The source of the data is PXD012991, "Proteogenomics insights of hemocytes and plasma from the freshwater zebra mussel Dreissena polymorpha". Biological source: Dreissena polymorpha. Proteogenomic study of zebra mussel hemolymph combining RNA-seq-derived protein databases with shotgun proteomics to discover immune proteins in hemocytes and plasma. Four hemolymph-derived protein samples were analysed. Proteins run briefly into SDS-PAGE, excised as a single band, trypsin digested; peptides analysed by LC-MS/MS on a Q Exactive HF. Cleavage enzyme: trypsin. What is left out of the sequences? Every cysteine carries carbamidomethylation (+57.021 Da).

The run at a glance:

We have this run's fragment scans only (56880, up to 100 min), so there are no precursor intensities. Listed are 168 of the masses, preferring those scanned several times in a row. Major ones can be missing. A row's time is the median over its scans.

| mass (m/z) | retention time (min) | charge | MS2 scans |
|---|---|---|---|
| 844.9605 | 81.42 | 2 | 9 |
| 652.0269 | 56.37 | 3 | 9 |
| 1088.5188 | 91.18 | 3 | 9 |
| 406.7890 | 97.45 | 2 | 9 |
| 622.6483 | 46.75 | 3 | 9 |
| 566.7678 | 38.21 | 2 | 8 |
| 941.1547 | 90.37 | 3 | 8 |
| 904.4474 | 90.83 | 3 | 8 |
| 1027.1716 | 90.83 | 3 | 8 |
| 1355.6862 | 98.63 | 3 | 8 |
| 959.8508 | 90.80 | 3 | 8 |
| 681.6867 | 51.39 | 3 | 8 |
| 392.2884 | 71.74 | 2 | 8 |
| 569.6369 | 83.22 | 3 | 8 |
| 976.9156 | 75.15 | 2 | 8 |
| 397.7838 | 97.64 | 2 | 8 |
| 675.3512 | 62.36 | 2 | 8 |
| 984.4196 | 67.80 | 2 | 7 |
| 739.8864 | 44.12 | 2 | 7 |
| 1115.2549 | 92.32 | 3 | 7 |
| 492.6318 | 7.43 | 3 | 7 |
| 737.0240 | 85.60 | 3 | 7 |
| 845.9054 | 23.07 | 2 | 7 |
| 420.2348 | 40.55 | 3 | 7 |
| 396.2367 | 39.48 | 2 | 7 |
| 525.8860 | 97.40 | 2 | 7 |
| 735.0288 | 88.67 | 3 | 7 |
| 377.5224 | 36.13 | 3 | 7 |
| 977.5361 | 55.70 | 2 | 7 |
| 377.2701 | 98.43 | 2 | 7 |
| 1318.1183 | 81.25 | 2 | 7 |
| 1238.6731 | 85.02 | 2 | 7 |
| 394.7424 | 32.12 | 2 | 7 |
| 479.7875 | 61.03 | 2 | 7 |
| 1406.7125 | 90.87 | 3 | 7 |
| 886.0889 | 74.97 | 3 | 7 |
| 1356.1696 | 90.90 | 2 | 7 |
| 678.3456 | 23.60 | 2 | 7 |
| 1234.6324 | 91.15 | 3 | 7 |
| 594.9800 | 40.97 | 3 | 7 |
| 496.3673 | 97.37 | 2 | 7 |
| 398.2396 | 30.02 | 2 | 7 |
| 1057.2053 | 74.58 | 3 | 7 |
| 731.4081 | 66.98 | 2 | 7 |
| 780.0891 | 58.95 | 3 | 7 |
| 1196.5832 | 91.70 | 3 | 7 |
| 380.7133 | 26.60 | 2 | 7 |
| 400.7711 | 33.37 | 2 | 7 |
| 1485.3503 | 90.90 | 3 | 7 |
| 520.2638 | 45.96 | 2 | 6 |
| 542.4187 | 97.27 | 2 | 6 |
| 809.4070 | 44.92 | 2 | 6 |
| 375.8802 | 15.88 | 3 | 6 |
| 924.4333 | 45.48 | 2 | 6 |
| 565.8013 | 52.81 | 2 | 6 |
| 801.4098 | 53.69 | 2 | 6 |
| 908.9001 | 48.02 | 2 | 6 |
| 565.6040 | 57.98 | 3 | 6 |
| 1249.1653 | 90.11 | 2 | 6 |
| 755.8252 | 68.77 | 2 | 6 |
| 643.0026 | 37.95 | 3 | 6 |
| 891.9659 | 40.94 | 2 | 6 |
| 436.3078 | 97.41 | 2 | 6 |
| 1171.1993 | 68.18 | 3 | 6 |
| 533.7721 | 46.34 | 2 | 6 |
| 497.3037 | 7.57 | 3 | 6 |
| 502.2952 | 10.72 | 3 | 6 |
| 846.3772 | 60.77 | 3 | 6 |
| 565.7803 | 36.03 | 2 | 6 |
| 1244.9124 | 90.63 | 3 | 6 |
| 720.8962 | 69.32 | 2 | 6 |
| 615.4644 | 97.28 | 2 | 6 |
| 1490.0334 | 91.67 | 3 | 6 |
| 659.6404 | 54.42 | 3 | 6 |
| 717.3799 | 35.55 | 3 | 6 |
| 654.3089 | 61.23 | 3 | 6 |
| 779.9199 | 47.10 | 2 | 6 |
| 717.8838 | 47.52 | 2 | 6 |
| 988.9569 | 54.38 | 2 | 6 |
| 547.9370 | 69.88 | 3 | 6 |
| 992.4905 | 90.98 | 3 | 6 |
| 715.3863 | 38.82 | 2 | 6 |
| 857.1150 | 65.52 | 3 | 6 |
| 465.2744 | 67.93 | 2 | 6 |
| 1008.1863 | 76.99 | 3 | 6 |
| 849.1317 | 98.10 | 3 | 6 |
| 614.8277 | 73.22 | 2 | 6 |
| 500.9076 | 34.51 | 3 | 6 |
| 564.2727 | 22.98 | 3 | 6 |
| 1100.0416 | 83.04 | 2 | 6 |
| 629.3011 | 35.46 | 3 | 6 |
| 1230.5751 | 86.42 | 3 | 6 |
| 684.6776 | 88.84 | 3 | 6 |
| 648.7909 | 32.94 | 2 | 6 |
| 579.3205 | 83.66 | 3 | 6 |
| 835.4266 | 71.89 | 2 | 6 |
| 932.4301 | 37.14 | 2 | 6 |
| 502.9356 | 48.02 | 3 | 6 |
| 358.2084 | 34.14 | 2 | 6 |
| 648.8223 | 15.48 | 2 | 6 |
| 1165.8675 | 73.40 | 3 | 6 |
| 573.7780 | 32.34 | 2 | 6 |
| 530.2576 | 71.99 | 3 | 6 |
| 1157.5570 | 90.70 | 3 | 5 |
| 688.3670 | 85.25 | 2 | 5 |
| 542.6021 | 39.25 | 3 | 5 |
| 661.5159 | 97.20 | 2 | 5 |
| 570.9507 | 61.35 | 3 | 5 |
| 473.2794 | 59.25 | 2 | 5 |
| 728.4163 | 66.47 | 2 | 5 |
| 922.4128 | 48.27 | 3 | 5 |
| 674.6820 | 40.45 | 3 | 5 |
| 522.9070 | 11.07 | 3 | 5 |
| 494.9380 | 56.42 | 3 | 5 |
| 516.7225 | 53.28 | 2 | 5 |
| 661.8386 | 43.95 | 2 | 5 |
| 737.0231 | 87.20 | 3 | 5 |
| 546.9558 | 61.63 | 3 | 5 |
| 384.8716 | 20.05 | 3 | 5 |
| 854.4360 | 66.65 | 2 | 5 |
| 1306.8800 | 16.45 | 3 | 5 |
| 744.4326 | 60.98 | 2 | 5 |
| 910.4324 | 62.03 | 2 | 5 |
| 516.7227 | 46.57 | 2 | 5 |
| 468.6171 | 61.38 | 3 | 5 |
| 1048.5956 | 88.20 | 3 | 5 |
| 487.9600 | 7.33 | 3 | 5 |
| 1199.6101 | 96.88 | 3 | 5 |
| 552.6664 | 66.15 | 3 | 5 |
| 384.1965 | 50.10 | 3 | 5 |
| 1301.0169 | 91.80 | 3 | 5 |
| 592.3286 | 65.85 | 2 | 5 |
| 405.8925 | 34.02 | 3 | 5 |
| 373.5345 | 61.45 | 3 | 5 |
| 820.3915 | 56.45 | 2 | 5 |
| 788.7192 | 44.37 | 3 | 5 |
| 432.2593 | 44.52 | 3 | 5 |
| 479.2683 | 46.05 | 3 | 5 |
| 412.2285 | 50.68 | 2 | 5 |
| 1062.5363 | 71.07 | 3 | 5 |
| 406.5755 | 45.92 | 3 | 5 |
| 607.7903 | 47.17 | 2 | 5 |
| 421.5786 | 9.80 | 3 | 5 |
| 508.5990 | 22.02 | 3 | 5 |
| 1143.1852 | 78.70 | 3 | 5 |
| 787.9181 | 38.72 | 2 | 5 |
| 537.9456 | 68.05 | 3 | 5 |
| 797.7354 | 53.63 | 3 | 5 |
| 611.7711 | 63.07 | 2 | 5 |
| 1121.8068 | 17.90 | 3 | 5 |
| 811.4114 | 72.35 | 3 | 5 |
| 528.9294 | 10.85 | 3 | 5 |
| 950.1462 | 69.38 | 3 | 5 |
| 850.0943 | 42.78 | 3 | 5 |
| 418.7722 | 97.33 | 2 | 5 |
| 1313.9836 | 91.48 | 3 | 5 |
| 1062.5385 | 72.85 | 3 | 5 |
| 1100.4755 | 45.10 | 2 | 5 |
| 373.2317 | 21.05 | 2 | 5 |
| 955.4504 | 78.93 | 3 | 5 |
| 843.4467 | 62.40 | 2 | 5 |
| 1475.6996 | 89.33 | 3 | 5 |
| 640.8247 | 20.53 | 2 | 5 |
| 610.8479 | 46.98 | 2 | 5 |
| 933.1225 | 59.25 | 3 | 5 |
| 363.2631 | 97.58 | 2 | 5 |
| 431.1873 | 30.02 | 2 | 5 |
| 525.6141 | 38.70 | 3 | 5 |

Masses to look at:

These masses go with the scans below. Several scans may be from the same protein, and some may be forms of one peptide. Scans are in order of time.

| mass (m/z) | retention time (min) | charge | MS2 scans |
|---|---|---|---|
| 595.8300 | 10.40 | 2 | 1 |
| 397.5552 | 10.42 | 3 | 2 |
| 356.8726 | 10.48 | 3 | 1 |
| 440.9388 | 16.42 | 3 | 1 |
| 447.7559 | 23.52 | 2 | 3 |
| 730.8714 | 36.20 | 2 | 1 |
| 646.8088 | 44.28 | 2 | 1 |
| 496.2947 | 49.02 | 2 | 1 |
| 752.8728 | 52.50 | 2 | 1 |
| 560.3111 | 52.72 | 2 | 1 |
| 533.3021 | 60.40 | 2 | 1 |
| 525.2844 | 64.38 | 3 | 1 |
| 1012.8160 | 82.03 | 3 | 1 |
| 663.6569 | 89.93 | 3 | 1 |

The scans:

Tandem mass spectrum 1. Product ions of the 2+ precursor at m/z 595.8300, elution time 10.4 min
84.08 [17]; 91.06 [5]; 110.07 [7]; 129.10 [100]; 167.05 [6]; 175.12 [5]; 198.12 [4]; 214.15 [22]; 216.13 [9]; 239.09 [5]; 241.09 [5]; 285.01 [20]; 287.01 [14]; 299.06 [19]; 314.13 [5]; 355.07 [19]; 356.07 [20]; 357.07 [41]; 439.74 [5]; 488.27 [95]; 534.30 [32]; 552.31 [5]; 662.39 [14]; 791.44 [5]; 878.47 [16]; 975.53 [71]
Annotated peaks:
ion	m/z
y1	175.12
y4	534.30
y5	662.39
y6	791.44
y7	878.47
y7^2	439.74
y8	975.53
y8^2	488.27
y9^2	552.31
b2	216.13
b2-18	198.12
int. PSE	314.13
immonium K-17	84.08
Ranking:
#1 SKPSEKPVYR (high)
From: Prenylcysteine lyase domain-containing protein (DPMN_011423, A0A9D4N3L3)

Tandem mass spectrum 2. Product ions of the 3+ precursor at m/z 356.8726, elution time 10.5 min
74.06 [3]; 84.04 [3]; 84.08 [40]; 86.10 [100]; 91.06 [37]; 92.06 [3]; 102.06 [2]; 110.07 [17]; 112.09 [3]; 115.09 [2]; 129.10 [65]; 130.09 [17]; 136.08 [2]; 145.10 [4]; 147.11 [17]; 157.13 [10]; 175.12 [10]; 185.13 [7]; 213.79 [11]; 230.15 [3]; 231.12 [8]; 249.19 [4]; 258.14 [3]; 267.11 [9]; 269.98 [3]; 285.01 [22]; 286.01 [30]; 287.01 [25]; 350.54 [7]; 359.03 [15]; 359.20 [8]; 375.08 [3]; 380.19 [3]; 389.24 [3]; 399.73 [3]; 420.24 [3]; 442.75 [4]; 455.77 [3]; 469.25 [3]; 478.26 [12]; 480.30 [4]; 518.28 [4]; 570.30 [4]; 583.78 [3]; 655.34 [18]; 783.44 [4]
Annotated peaks:
ion	m/z
y1	147.11
y1^2	74.06
y3	389.24
y4	518.28
y5	655.34
y6	783.44
y7^2	442.75
y8^2	478.26
b2	185.13
y1-18	129.10
y1-17	130.09
y2-18	258.14
a2	157.13
int. HEL	380.19
immonium E-18	84.04
immonium K-17	84.08
immonium L/I	86.10
immonium E	102.06
immonium H	110.07
Ranking:
#1 IATKHELEK (high)
From: Dynamin-like GTPase OPA1, mitochondrial (DPMN_131210, A0A9D4H466)

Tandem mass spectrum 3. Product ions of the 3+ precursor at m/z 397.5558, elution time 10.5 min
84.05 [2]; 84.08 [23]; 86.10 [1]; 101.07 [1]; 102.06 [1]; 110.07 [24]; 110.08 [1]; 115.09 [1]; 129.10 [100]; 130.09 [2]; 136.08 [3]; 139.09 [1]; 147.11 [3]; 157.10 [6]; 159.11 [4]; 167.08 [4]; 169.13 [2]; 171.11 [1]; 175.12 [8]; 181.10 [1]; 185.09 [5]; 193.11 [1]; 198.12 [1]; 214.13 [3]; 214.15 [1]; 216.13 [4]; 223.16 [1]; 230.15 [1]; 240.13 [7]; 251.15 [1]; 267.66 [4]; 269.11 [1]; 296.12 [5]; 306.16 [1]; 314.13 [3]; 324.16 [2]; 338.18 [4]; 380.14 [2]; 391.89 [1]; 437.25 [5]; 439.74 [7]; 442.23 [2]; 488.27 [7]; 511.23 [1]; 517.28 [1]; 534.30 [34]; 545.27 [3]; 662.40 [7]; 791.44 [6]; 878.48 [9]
Same neutral mass as scan 1, in a different charge state and at about the same time. Recurring here: that scan's b2, y1, y4, y5, y6, y7, y7^2 and y8^2.
Annotated peaks:
ion	m/z
y1	175.12
y2	338.18
y3	437.25
y4	534.30
y4^2	267.66
y5	662.40
y6	791.44
y7	878.48
y7^2	439.74
y8^2	488.27
b2	216.13
b3^2	157.10
y4-17	517.28
b2-18	198.12
int. PSE-18	296.12
int. PSE	314.13
int. KPSE	442.23
immonium E-18	84.05
immonium K-17	84.08
immonium E	102.06
immonium Y	136.08
Ranking:
#1 SKPSEKPVYR (high)
From: Prenylcysteine lyase domain-containing protein (DPMN_011423, A0A9D4N3L3)

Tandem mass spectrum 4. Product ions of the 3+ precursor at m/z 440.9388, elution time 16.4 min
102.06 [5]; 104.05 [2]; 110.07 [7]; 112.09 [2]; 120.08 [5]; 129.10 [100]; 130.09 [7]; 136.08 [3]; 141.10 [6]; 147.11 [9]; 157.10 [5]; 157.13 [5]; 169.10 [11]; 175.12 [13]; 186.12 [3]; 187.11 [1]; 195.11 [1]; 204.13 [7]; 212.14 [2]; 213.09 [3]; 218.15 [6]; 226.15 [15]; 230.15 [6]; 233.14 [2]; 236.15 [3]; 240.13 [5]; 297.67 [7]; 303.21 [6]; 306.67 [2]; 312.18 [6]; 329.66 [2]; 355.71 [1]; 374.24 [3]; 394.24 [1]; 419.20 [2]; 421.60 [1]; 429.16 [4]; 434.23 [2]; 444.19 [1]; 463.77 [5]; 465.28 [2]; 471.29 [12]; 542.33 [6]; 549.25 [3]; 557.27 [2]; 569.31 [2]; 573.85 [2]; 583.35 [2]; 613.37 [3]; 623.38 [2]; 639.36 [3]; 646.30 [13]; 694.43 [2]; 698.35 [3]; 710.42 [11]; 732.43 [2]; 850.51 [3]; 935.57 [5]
Annotated peaks:
ion	m/z
y1	147.11
y2	204.13
y4	374.24
y5	471.29
y5^2	236.15
y6	542.33
y7	613.37
y8	710.42
y8^2	355.71
y10	935.57
b2	157.10
b9	850.51
y1-17	130.09
y2-18	186.12
y2-17	187.11
y12-18^2	573.85
y13-18^2	623.38
b3-18	240.13
b5-18	465.28
b5-18^2	233.14
a2	129.10
a3	230.15
int. PA-28	141.10
int. PA	169.10
int. KP	226.15
int. PKPA	394.24
Ranking:
#1 GVTKPKPAAPAVGK (high)
From: RRM domain-containing protein (DPMN_178110, A0A9D4E9Z9)

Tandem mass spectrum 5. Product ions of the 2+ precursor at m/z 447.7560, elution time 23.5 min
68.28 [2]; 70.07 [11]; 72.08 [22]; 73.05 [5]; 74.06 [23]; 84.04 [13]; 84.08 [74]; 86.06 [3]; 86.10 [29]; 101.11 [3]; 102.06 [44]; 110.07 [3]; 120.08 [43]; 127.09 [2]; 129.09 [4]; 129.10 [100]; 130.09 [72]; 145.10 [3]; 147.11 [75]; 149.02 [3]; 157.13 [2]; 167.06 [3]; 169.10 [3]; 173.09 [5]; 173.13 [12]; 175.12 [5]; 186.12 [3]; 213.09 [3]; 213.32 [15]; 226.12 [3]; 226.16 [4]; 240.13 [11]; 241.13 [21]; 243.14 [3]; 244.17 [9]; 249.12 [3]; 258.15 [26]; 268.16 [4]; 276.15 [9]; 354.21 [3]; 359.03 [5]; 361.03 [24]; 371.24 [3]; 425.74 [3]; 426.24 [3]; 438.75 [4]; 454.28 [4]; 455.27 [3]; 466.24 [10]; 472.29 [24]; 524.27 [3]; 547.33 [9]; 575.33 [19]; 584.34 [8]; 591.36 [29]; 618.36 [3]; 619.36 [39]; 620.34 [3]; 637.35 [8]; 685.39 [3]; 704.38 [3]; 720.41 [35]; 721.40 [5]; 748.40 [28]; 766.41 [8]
Annotated peaks:
ion	m/z
y1	147.11
y2	276.15
y4	524.27
y5	637.35
b3	371.24
b4	472.29
b5	619.36
b6	748.40
y1-18	129.10
y1-17	130.09
y2-18	258.15
b2-17	241.13
b3-17	354.21
b4-18	454.28
b4-17	455.27
a1	74.06
a5	591.36
a6	720.41
precursor-18^2	438.75
int. TF	249.12
immonium E-18	84.04
immonium K-17	84.08
immonium L/I	86.10
immonium K	101.11
immonium E	102.06
immonium F	120.08
Ranking:
#1 TRITFEK (high)
From: C1q domain-containing protein (DPMN_101474, A0A9D4LJE6)

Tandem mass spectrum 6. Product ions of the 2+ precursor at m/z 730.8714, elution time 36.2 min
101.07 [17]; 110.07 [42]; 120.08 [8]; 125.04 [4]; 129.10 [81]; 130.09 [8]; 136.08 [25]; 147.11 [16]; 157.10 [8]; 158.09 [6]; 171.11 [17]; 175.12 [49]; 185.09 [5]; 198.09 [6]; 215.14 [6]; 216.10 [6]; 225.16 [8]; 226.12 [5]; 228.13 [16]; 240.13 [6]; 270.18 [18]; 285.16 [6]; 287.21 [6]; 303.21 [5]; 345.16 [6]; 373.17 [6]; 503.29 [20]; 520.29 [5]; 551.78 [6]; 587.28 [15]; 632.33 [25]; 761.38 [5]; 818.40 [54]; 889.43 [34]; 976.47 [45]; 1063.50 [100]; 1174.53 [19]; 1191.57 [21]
Annotated peaks:
ion	m/z
y1	175.12
y4	503.29
y5	632.33
y6	761.38
y7	818.40
y8	889.43
y9	976.47
y10	1063.50
y11	1191.57
b2	171.11
b3	270.18
y1-17	158.09
y11-17	1174.53
y11-18^2	587.28
int. GV-28	129.10
int. GV	157.10
int. QS-18	198.09
int. QS	216.10
int. VQ	228.13
int. GVQ	285.16
immonium Q	101.07
Ranking:
#1 LGVQSSAGEESQLR (high)
From: Uncharacterized protein (DPMN_120775, A0A9D4GPK6)

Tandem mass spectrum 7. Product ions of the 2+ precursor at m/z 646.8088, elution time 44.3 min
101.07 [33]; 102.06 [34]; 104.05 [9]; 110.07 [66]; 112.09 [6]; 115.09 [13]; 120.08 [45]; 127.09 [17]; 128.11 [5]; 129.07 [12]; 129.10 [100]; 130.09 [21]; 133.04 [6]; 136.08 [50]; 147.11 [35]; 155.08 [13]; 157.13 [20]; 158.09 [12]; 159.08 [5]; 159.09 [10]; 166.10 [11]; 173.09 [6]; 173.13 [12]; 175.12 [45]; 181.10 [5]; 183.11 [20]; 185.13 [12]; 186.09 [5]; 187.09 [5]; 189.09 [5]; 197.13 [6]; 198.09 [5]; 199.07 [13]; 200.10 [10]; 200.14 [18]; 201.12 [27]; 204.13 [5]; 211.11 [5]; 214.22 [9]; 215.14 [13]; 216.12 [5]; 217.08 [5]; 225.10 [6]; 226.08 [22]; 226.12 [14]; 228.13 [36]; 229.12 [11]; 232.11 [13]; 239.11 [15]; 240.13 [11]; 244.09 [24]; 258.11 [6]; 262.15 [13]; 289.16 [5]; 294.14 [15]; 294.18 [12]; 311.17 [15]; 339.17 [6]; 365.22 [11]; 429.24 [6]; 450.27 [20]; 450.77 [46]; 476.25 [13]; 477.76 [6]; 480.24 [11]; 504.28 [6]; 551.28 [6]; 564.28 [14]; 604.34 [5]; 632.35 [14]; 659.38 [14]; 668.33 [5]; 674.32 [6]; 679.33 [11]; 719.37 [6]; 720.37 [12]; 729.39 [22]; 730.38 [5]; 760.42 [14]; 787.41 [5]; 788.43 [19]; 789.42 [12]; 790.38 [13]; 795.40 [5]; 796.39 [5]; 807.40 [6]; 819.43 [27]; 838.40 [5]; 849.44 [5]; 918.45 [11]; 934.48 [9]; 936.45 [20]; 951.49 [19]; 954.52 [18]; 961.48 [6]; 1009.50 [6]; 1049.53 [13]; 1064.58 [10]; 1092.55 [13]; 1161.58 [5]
Annotated peaks:
ion	m/z
y1	147.11
y2	294.18
y3	365.22
y4	480.24
y5	551.28
y6	679.33
y7	807.40
y8	936.45
y9	1049.53
b2	244.09
y1-18	129.10
y1-17	130.09
y7-17	790.38
b2-18	226.08
b3-18	339.17
a1	102.06
immonium Q	101.07
immonium F	120.08
Ranking:
#1 ENIEQQADAFK (high)
From: Dynamin-like GTPase OPA1, mitochondrial (DPMN_131210, A0A9D4H466)

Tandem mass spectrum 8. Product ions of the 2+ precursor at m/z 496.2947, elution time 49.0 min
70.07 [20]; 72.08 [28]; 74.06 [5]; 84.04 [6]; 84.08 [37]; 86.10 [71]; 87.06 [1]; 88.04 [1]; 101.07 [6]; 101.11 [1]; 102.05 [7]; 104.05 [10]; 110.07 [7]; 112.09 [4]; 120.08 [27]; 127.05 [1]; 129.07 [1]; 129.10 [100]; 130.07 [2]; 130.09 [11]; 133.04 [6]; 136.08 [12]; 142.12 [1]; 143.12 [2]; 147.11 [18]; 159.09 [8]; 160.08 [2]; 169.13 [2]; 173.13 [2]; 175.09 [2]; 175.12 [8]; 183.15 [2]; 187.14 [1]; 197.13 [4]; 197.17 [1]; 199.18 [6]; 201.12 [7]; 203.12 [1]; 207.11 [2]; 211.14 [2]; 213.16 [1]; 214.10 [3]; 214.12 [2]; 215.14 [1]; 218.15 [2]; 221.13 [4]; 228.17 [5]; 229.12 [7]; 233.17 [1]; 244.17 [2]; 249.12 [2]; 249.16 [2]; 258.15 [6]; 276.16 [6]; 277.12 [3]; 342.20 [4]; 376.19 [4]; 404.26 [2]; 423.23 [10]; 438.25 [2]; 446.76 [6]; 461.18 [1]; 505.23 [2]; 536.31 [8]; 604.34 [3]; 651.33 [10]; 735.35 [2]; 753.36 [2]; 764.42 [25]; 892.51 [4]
Annotated peaks:
ion	m/z
y1	147.11
y2	276.16
y3	423.23
y4	536.31
y5	651.33
y6	764.42
y7	892.51
y7^2	446.76
b2	228.17
y1-18	129.10
y1-17	130.09
y2-18	258.15
y7-17^2	438.25
b2-17	211.14
int. ID-28	201.12
int. ID	229.12
int. FE-28	249.12
int. FE	277.12
int. IDI	342.20
int. DIF	376.19
int. DIFE	505.23
immonium V	72.08
immonium E-18	84.04
immonium K-17	84.08
immonium L/I	86.10
immonium D	88.04
immonium K	101.11
immonium E	102.05
immonium F	120.08
Ranking:
#1 VKIDIFEK (high)
From: Prenylcysteine lyase domain-containing protein (DPMN_011423, A0A9D4N3L3)

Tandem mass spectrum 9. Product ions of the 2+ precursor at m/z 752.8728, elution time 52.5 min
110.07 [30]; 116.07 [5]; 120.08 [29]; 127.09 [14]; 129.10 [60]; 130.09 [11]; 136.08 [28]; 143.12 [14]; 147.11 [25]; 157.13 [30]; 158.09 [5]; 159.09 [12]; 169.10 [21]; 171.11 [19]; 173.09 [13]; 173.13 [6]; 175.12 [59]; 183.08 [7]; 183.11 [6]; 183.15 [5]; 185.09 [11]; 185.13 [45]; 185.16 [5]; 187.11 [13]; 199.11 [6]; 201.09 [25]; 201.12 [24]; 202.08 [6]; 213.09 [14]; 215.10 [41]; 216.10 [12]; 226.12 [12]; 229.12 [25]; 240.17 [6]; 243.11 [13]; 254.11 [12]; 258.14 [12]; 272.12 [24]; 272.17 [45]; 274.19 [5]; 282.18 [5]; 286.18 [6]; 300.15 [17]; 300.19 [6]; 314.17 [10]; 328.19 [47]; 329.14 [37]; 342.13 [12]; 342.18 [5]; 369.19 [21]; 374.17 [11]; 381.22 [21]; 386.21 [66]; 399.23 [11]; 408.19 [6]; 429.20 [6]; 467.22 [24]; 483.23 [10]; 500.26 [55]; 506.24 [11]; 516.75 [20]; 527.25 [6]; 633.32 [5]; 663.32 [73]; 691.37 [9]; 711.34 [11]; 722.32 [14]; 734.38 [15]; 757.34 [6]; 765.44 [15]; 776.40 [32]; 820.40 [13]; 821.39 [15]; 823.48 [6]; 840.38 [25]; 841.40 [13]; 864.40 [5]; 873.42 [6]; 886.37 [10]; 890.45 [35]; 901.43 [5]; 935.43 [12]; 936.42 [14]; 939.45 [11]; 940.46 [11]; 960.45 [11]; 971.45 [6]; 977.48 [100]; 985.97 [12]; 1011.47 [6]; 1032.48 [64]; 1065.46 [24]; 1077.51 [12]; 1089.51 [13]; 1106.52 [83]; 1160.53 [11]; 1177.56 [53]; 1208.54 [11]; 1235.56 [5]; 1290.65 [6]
Annotated peaks:
ion	m/z
y1	175.12
y3	386.21
y4	500.26
y5	663.32
y6	776.40
y7	890.45
y8	977.48
y9	1106.52
y10	1177.56
y11	1290.65
b2	215.10
b3	328.19
b4	399.23
y1-17	158.09
y3-17	369.19
y4-17	483.23
y7-17	873.42
y8-17	960.45
y10-17	1160.53
a2	187.11
a3	300.19
int. LA-28	157.13
int. AE-28	173.09
int. AE-18	183.08
int. LA	185.13
int. AE	201.09
int. DL-28	201.12
int. SN	202.08
int. DL	229.12
int. DLA	300.15
int. LAE	314.17
int. DLAE	429.20
immonium Y	136.08
Ranking:
#1 VDLAESNLYNPNR (high)
From: Dynamin-like GTPase OPA1, mitochondrial (DPMN_131210, A0A9D4H466)

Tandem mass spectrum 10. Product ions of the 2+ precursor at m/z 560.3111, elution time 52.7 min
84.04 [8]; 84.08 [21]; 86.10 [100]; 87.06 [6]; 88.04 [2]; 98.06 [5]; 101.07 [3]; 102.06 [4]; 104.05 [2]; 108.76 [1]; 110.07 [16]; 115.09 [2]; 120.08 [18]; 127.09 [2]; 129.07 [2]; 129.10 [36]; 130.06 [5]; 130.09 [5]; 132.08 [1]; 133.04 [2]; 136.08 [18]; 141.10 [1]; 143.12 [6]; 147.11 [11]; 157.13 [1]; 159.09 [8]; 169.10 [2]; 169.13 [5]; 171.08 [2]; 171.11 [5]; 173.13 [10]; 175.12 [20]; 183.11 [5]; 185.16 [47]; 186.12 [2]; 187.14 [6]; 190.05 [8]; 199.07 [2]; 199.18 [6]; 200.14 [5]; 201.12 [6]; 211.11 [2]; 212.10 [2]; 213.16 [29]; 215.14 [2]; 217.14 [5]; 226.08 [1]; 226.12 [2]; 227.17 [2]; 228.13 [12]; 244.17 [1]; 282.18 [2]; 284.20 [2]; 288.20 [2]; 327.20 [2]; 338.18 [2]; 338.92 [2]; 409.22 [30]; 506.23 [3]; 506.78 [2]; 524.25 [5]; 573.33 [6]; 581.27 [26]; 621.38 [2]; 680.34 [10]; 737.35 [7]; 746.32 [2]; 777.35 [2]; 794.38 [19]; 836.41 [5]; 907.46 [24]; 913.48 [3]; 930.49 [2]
Annotated peaks:
ion	m/z
y1	175.12
y2	338.18
y3	409.22
y4	524.25
y5	581.27
y6	680.34
y7	794.38
y8	907.46
b2	213.16
y7-17	777.35
a2	185.16
int. IL-28	199.18
int. LN-28	200.14
int. IL	227.17
int. LN	228.13
int. LNV	327.20
immonium L/I	86.10
immonium N	87.06
immonium Y	136.08
Ranking:
#1 VILNVGN(+0.98)AYR (high)
From: C1q domain-containing protein (DPMN_101474, A0A9D4LJE6)

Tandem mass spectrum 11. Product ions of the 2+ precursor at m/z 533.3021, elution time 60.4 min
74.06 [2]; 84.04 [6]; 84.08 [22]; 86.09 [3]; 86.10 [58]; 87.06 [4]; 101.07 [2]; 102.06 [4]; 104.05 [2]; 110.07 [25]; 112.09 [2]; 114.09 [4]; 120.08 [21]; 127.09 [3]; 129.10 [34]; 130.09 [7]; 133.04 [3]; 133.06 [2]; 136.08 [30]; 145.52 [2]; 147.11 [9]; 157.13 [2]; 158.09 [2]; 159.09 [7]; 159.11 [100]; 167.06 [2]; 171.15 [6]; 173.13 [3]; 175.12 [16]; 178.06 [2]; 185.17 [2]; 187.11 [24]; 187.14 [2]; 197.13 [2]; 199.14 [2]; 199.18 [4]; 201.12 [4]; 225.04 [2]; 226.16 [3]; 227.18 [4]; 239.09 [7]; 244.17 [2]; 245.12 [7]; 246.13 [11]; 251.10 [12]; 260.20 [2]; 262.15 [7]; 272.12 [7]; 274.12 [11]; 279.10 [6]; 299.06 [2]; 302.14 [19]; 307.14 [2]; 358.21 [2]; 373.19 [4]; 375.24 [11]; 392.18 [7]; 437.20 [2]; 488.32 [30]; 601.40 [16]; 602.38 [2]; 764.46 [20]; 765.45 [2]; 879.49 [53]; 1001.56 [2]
Annotated peaks:
ion	m/z
y1	175.12
y2	262.15
y3	375.24
y4	488.32
y5	601.40
y6	764.46
y7	879.49
b2	187.11
b3	302.14
y1-17	158.09
y2-17	245.12
y3-17	358.21
a2	159.11
int. IS-28	173.13
int. IL-28	199.18
int. IS	201.12
int. IL	227.18
int. DY-28	251.10
int. DY	279.10
int. DYI	392.18
immonium L/I	86.10
immonium R-17	112.09
immonium Y	136.08
Ranking:
#1 SVDYILISR (high)
From: Phosphatidylinositol-3-phosphatase SAC1 (DPMN_170007, A0A9D4DXT4)

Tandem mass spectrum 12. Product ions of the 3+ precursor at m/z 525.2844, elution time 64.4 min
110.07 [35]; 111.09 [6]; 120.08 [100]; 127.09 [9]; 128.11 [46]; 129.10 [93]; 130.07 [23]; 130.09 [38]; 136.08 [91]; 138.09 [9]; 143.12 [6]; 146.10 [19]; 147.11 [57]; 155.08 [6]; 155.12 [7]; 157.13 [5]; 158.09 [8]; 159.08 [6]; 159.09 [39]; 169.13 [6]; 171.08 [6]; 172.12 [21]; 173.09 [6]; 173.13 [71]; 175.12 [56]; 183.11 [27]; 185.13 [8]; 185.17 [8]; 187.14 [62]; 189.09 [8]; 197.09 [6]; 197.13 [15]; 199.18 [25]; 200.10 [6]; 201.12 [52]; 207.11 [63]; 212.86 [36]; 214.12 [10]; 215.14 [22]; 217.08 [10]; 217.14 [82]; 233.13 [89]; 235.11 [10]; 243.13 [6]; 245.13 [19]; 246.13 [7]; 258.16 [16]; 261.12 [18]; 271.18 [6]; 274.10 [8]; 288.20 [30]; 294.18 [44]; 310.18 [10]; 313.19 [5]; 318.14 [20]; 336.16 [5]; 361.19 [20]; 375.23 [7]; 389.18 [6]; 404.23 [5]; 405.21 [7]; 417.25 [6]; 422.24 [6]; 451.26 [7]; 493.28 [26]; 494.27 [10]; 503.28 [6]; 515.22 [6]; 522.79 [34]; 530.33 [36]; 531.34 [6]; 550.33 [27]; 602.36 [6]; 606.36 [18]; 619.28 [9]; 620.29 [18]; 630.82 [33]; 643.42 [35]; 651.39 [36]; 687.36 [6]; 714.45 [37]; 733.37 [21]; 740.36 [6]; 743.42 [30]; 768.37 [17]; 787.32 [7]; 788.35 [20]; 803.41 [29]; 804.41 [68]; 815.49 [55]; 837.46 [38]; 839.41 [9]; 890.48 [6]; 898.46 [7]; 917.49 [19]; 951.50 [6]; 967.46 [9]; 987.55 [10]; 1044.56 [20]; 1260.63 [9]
Annotated peaks:
ion	m/z
y1	147.11
y2	294.18
y3	422.24
y4	493.28
y5	606.36
y6	743.42
y7	890.48
y8	987.55
y8^2	494.27
y9	1044.56
y9^2	522.79
y11	1260.63
y11^2	630.82
y12^2	687.36
b2	201.12
y1-18	129.10
y1-17	130.09
y3-18	404.23
y3-17	405.21
b2-18	183.11
a2	173.13
int. SEG	274.10
int. IAQ	313.19
immonium H	110.07
immonium F	120.08
Ranking:
#1 VTLSEGPFHIAQFK (high)
From: Dynamin-like GTPase OPA1, mitochondrial (DPMN_131210, A0A9D4H466)

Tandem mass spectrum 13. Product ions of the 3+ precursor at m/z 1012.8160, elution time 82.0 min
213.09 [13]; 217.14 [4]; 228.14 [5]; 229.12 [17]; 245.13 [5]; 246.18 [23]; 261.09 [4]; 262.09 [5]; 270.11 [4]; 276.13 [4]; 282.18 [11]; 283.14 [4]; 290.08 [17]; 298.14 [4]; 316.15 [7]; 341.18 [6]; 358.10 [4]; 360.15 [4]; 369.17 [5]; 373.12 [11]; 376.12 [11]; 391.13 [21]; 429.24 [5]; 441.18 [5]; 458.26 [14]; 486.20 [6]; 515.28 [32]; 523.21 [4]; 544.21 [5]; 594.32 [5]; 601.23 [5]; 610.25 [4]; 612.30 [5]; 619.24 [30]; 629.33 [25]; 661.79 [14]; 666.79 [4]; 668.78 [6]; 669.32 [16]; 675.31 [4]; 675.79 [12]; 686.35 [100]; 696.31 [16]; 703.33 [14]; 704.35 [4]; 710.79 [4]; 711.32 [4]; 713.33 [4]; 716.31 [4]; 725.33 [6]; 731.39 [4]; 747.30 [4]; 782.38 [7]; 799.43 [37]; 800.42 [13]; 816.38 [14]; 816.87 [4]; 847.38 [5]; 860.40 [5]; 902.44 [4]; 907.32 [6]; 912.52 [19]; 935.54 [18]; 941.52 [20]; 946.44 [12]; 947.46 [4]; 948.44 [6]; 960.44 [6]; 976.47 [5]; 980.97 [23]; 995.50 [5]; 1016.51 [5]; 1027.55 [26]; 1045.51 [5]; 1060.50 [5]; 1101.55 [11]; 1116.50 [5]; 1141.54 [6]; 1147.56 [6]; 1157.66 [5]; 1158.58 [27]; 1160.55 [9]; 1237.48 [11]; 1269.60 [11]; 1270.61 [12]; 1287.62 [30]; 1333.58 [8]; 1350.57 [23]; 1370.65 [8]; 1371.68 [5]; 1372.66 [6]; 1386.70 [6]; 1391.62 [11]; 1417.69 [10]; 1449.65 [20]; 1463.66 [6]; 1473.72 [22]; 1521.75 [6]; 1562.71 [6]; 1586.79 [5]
Annotated peaks:
ion	m/z
y5	594.32
y8	941.52
y9	1101.55
b2	276.13
b7	713.33
b8	860.40
b11	1147.56
b13	1391.62
b13^2	696.31
b23^2	1270.61
Ranking:
#1 FQATGHAFSTVEDLLNAMCPHLVQYGK selected as M+2 (low)
#2 FQATGHAFSTVEDLLN(+0.98)AMCPHLVQYGK selected as M+1 (very low)
From: Prenylcysteine lyase domain-containing protein (DPMN_011423, A0A9D4N3L3)

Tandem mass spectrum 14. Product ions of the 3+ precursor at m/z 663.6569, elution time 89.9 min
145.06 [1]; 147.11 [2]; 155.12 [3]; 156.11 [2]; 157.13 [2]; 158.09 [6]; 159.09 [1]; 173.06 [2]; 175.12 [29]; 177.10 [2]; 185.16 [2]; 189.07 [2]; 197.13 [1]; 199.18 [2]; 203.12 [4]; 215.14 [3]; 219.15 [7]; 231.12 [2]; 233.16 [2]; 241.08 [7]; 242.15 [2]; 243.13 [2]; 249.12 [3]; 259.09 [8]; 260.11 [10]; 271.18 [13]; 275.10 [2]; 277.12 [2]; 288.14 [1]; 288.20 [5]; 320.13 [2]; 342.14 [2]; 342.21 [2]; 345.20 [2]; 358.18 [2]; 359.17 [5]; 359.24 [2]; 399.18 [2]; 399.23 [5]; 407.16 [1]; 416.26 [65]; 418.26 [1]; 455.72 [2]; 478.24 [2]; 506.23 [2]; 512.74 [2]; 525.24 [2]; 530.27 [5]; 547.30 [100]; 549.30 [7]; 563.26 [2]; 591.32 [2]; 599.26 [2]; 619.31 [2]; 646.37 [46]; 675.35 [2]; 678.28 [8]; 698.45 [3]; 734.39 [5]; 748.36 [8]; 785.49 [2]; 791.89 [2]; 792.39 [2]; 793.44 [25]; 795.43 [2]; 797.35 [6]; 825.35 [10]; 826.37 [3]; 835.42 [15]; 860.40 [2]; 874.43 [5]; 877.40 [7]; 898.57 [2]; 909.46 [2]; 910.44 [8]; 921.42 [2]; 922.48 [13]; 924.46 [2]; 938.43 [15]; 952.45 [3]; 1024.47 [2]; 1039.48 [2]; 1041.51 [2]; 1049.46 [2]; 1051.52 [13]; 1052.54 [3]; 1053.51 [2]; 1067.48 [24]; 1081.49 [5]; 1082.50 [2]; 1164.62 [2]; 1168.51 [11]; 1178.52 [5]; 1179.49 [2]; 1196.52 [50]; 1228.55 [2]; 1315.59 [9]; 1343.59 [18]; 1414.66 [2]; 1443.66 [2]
Annotated peaks:
ion	m/z
y1	175.12
y2	288.20
y3	359.24
y4	416.26
y5	547.30
y6	646.37
y7	793.44
y8	922.48
y9	1051.52
y10	1164.62
y12^2	734.39
y14^2	835.42
b2	173.06
b3	320.13
b4	407.16
b6	678.28
b7	825.35
b8	938.43
b9	1067.48
b10	1196.52
b11	1343.59
y1-17	158.09
y2-17	271.18
y3-17	342.21
y4-17	399.23
y5-17	530.27
b8-17	921.42
b9-18	1049.46
b9-18^2	525.24
b10-18	1178.52
b10-17	1179.49
a2	145.06
a7	797.35
a8	910.44
a9	1039.48
a11	1315.59
int. MG	189.07
int. VM-28	203.12
int. IE-28	215.14
int. VM	231.12
int. EE-18	241.08
int. GAL	242.15
int. IE	243.13
int. EF-28	249.12
int. EE	259.09
int. MGA	260.11
int. EF	277.12
int. VMG	288.14
int. SDR	359.17
int. FSDR	506.23
Ranking:
#1 DGFSDRFIEEFVMGALR (high)
From: Prenylcysteine lyase domain-containing protein (DPMN_011423, A0A9D4N3L3)

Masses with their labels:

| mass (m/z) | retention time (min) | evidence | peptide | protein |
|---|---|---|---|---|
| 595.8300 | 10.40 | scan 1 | SKPSEKPVYR | Prenylcysteine lyase domain-containing protein (A0A9D4N3L3) |
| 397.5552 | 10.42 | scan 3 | SKPSEKPVYR | Prenylcysteine lyase domain-containing protein (A0A9D4N3L3) |
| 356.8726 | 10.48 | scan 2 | IATKHELEK | Dynamin-like GTPase OPA1, mitochondrial (A0A9D4H466) |
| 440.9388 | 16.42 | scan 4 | GVTKPKPAAPAVGK | RRM domain-containing protein (A0A9D4E9Z9) |
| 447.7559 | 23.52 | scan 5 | TRITFEK | C1q domain-containing protein (A0A9D4LJE6) |
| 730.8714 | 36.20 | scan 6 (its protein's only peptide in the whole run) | LGVQSSAGEESQLR | Uncharacterized protein (A0A9D4GPK6) (rests on one peptide) |
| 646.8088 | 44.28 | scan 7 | ENIEQQADAFK | Dynamin-like GTPase OPA1, mitochondrial (A0A9D4H466) |
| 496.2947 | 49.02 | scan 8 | VKIDIFEK | Prenylcysteine lyase domain-containing protein (A0A9D4N3L3) |
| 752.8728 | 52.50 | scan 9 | VDLAESNLYNPNR | Dynamin-like GTPase OPA1, mitochondrial (A0A9D4H466) |
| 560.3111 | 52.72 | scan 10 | VILNVGN(+0.98)AYR | C1q domain-containing protein (A0A9D4LJE6) |
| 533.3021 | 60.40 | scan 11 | SVDYILISR | Phosphatidylinositol-3-phosphatase SAC1 (A0A9D4DXT4) |
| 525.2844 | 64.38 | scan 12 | VTLSEGPFHIAQFK | Dynamin-like GTPase OPA1, mitochondrial (A0A9D4H466) |
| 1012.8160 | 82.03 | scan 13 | FQATGHAFSTVEDLLNAMCPHLVQYGK selected as M+2 (uncertain) | Prenylcysteine lyase domain-containing protein (A0A9D4N3L3) |
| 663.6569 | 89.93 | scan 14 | DGFSDRFIEEFVMGALR | Prenylcysteine lyase domain-containing protein (A0A9D4N3L3) |

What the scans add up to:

- Scans 1, 3, 8, 13 and 14: 4 peptides of Prenylcysteine lyase domain-containing protein (DPMN_011423, A0A9D4N3L3). These scans cover residues 59-66, 169-195, 205-221 and 391-400 of its 501 residues.
- Scans 2, 7, 9 and 12: 4 peptides of Dynamin-like GTPase OPA1, mitochondrial (DPMN_131210, A0A9D4H466). These scans cover residues 391-404, 531-543, 620-630 and 853-861 of its 1024 residues.
- Scans 5 and 10: 2 peptides of C1q domain-containing protein (DPMN_101474, A0A9D4LJE6). These scans cover residues 148-164 of its 327 residues.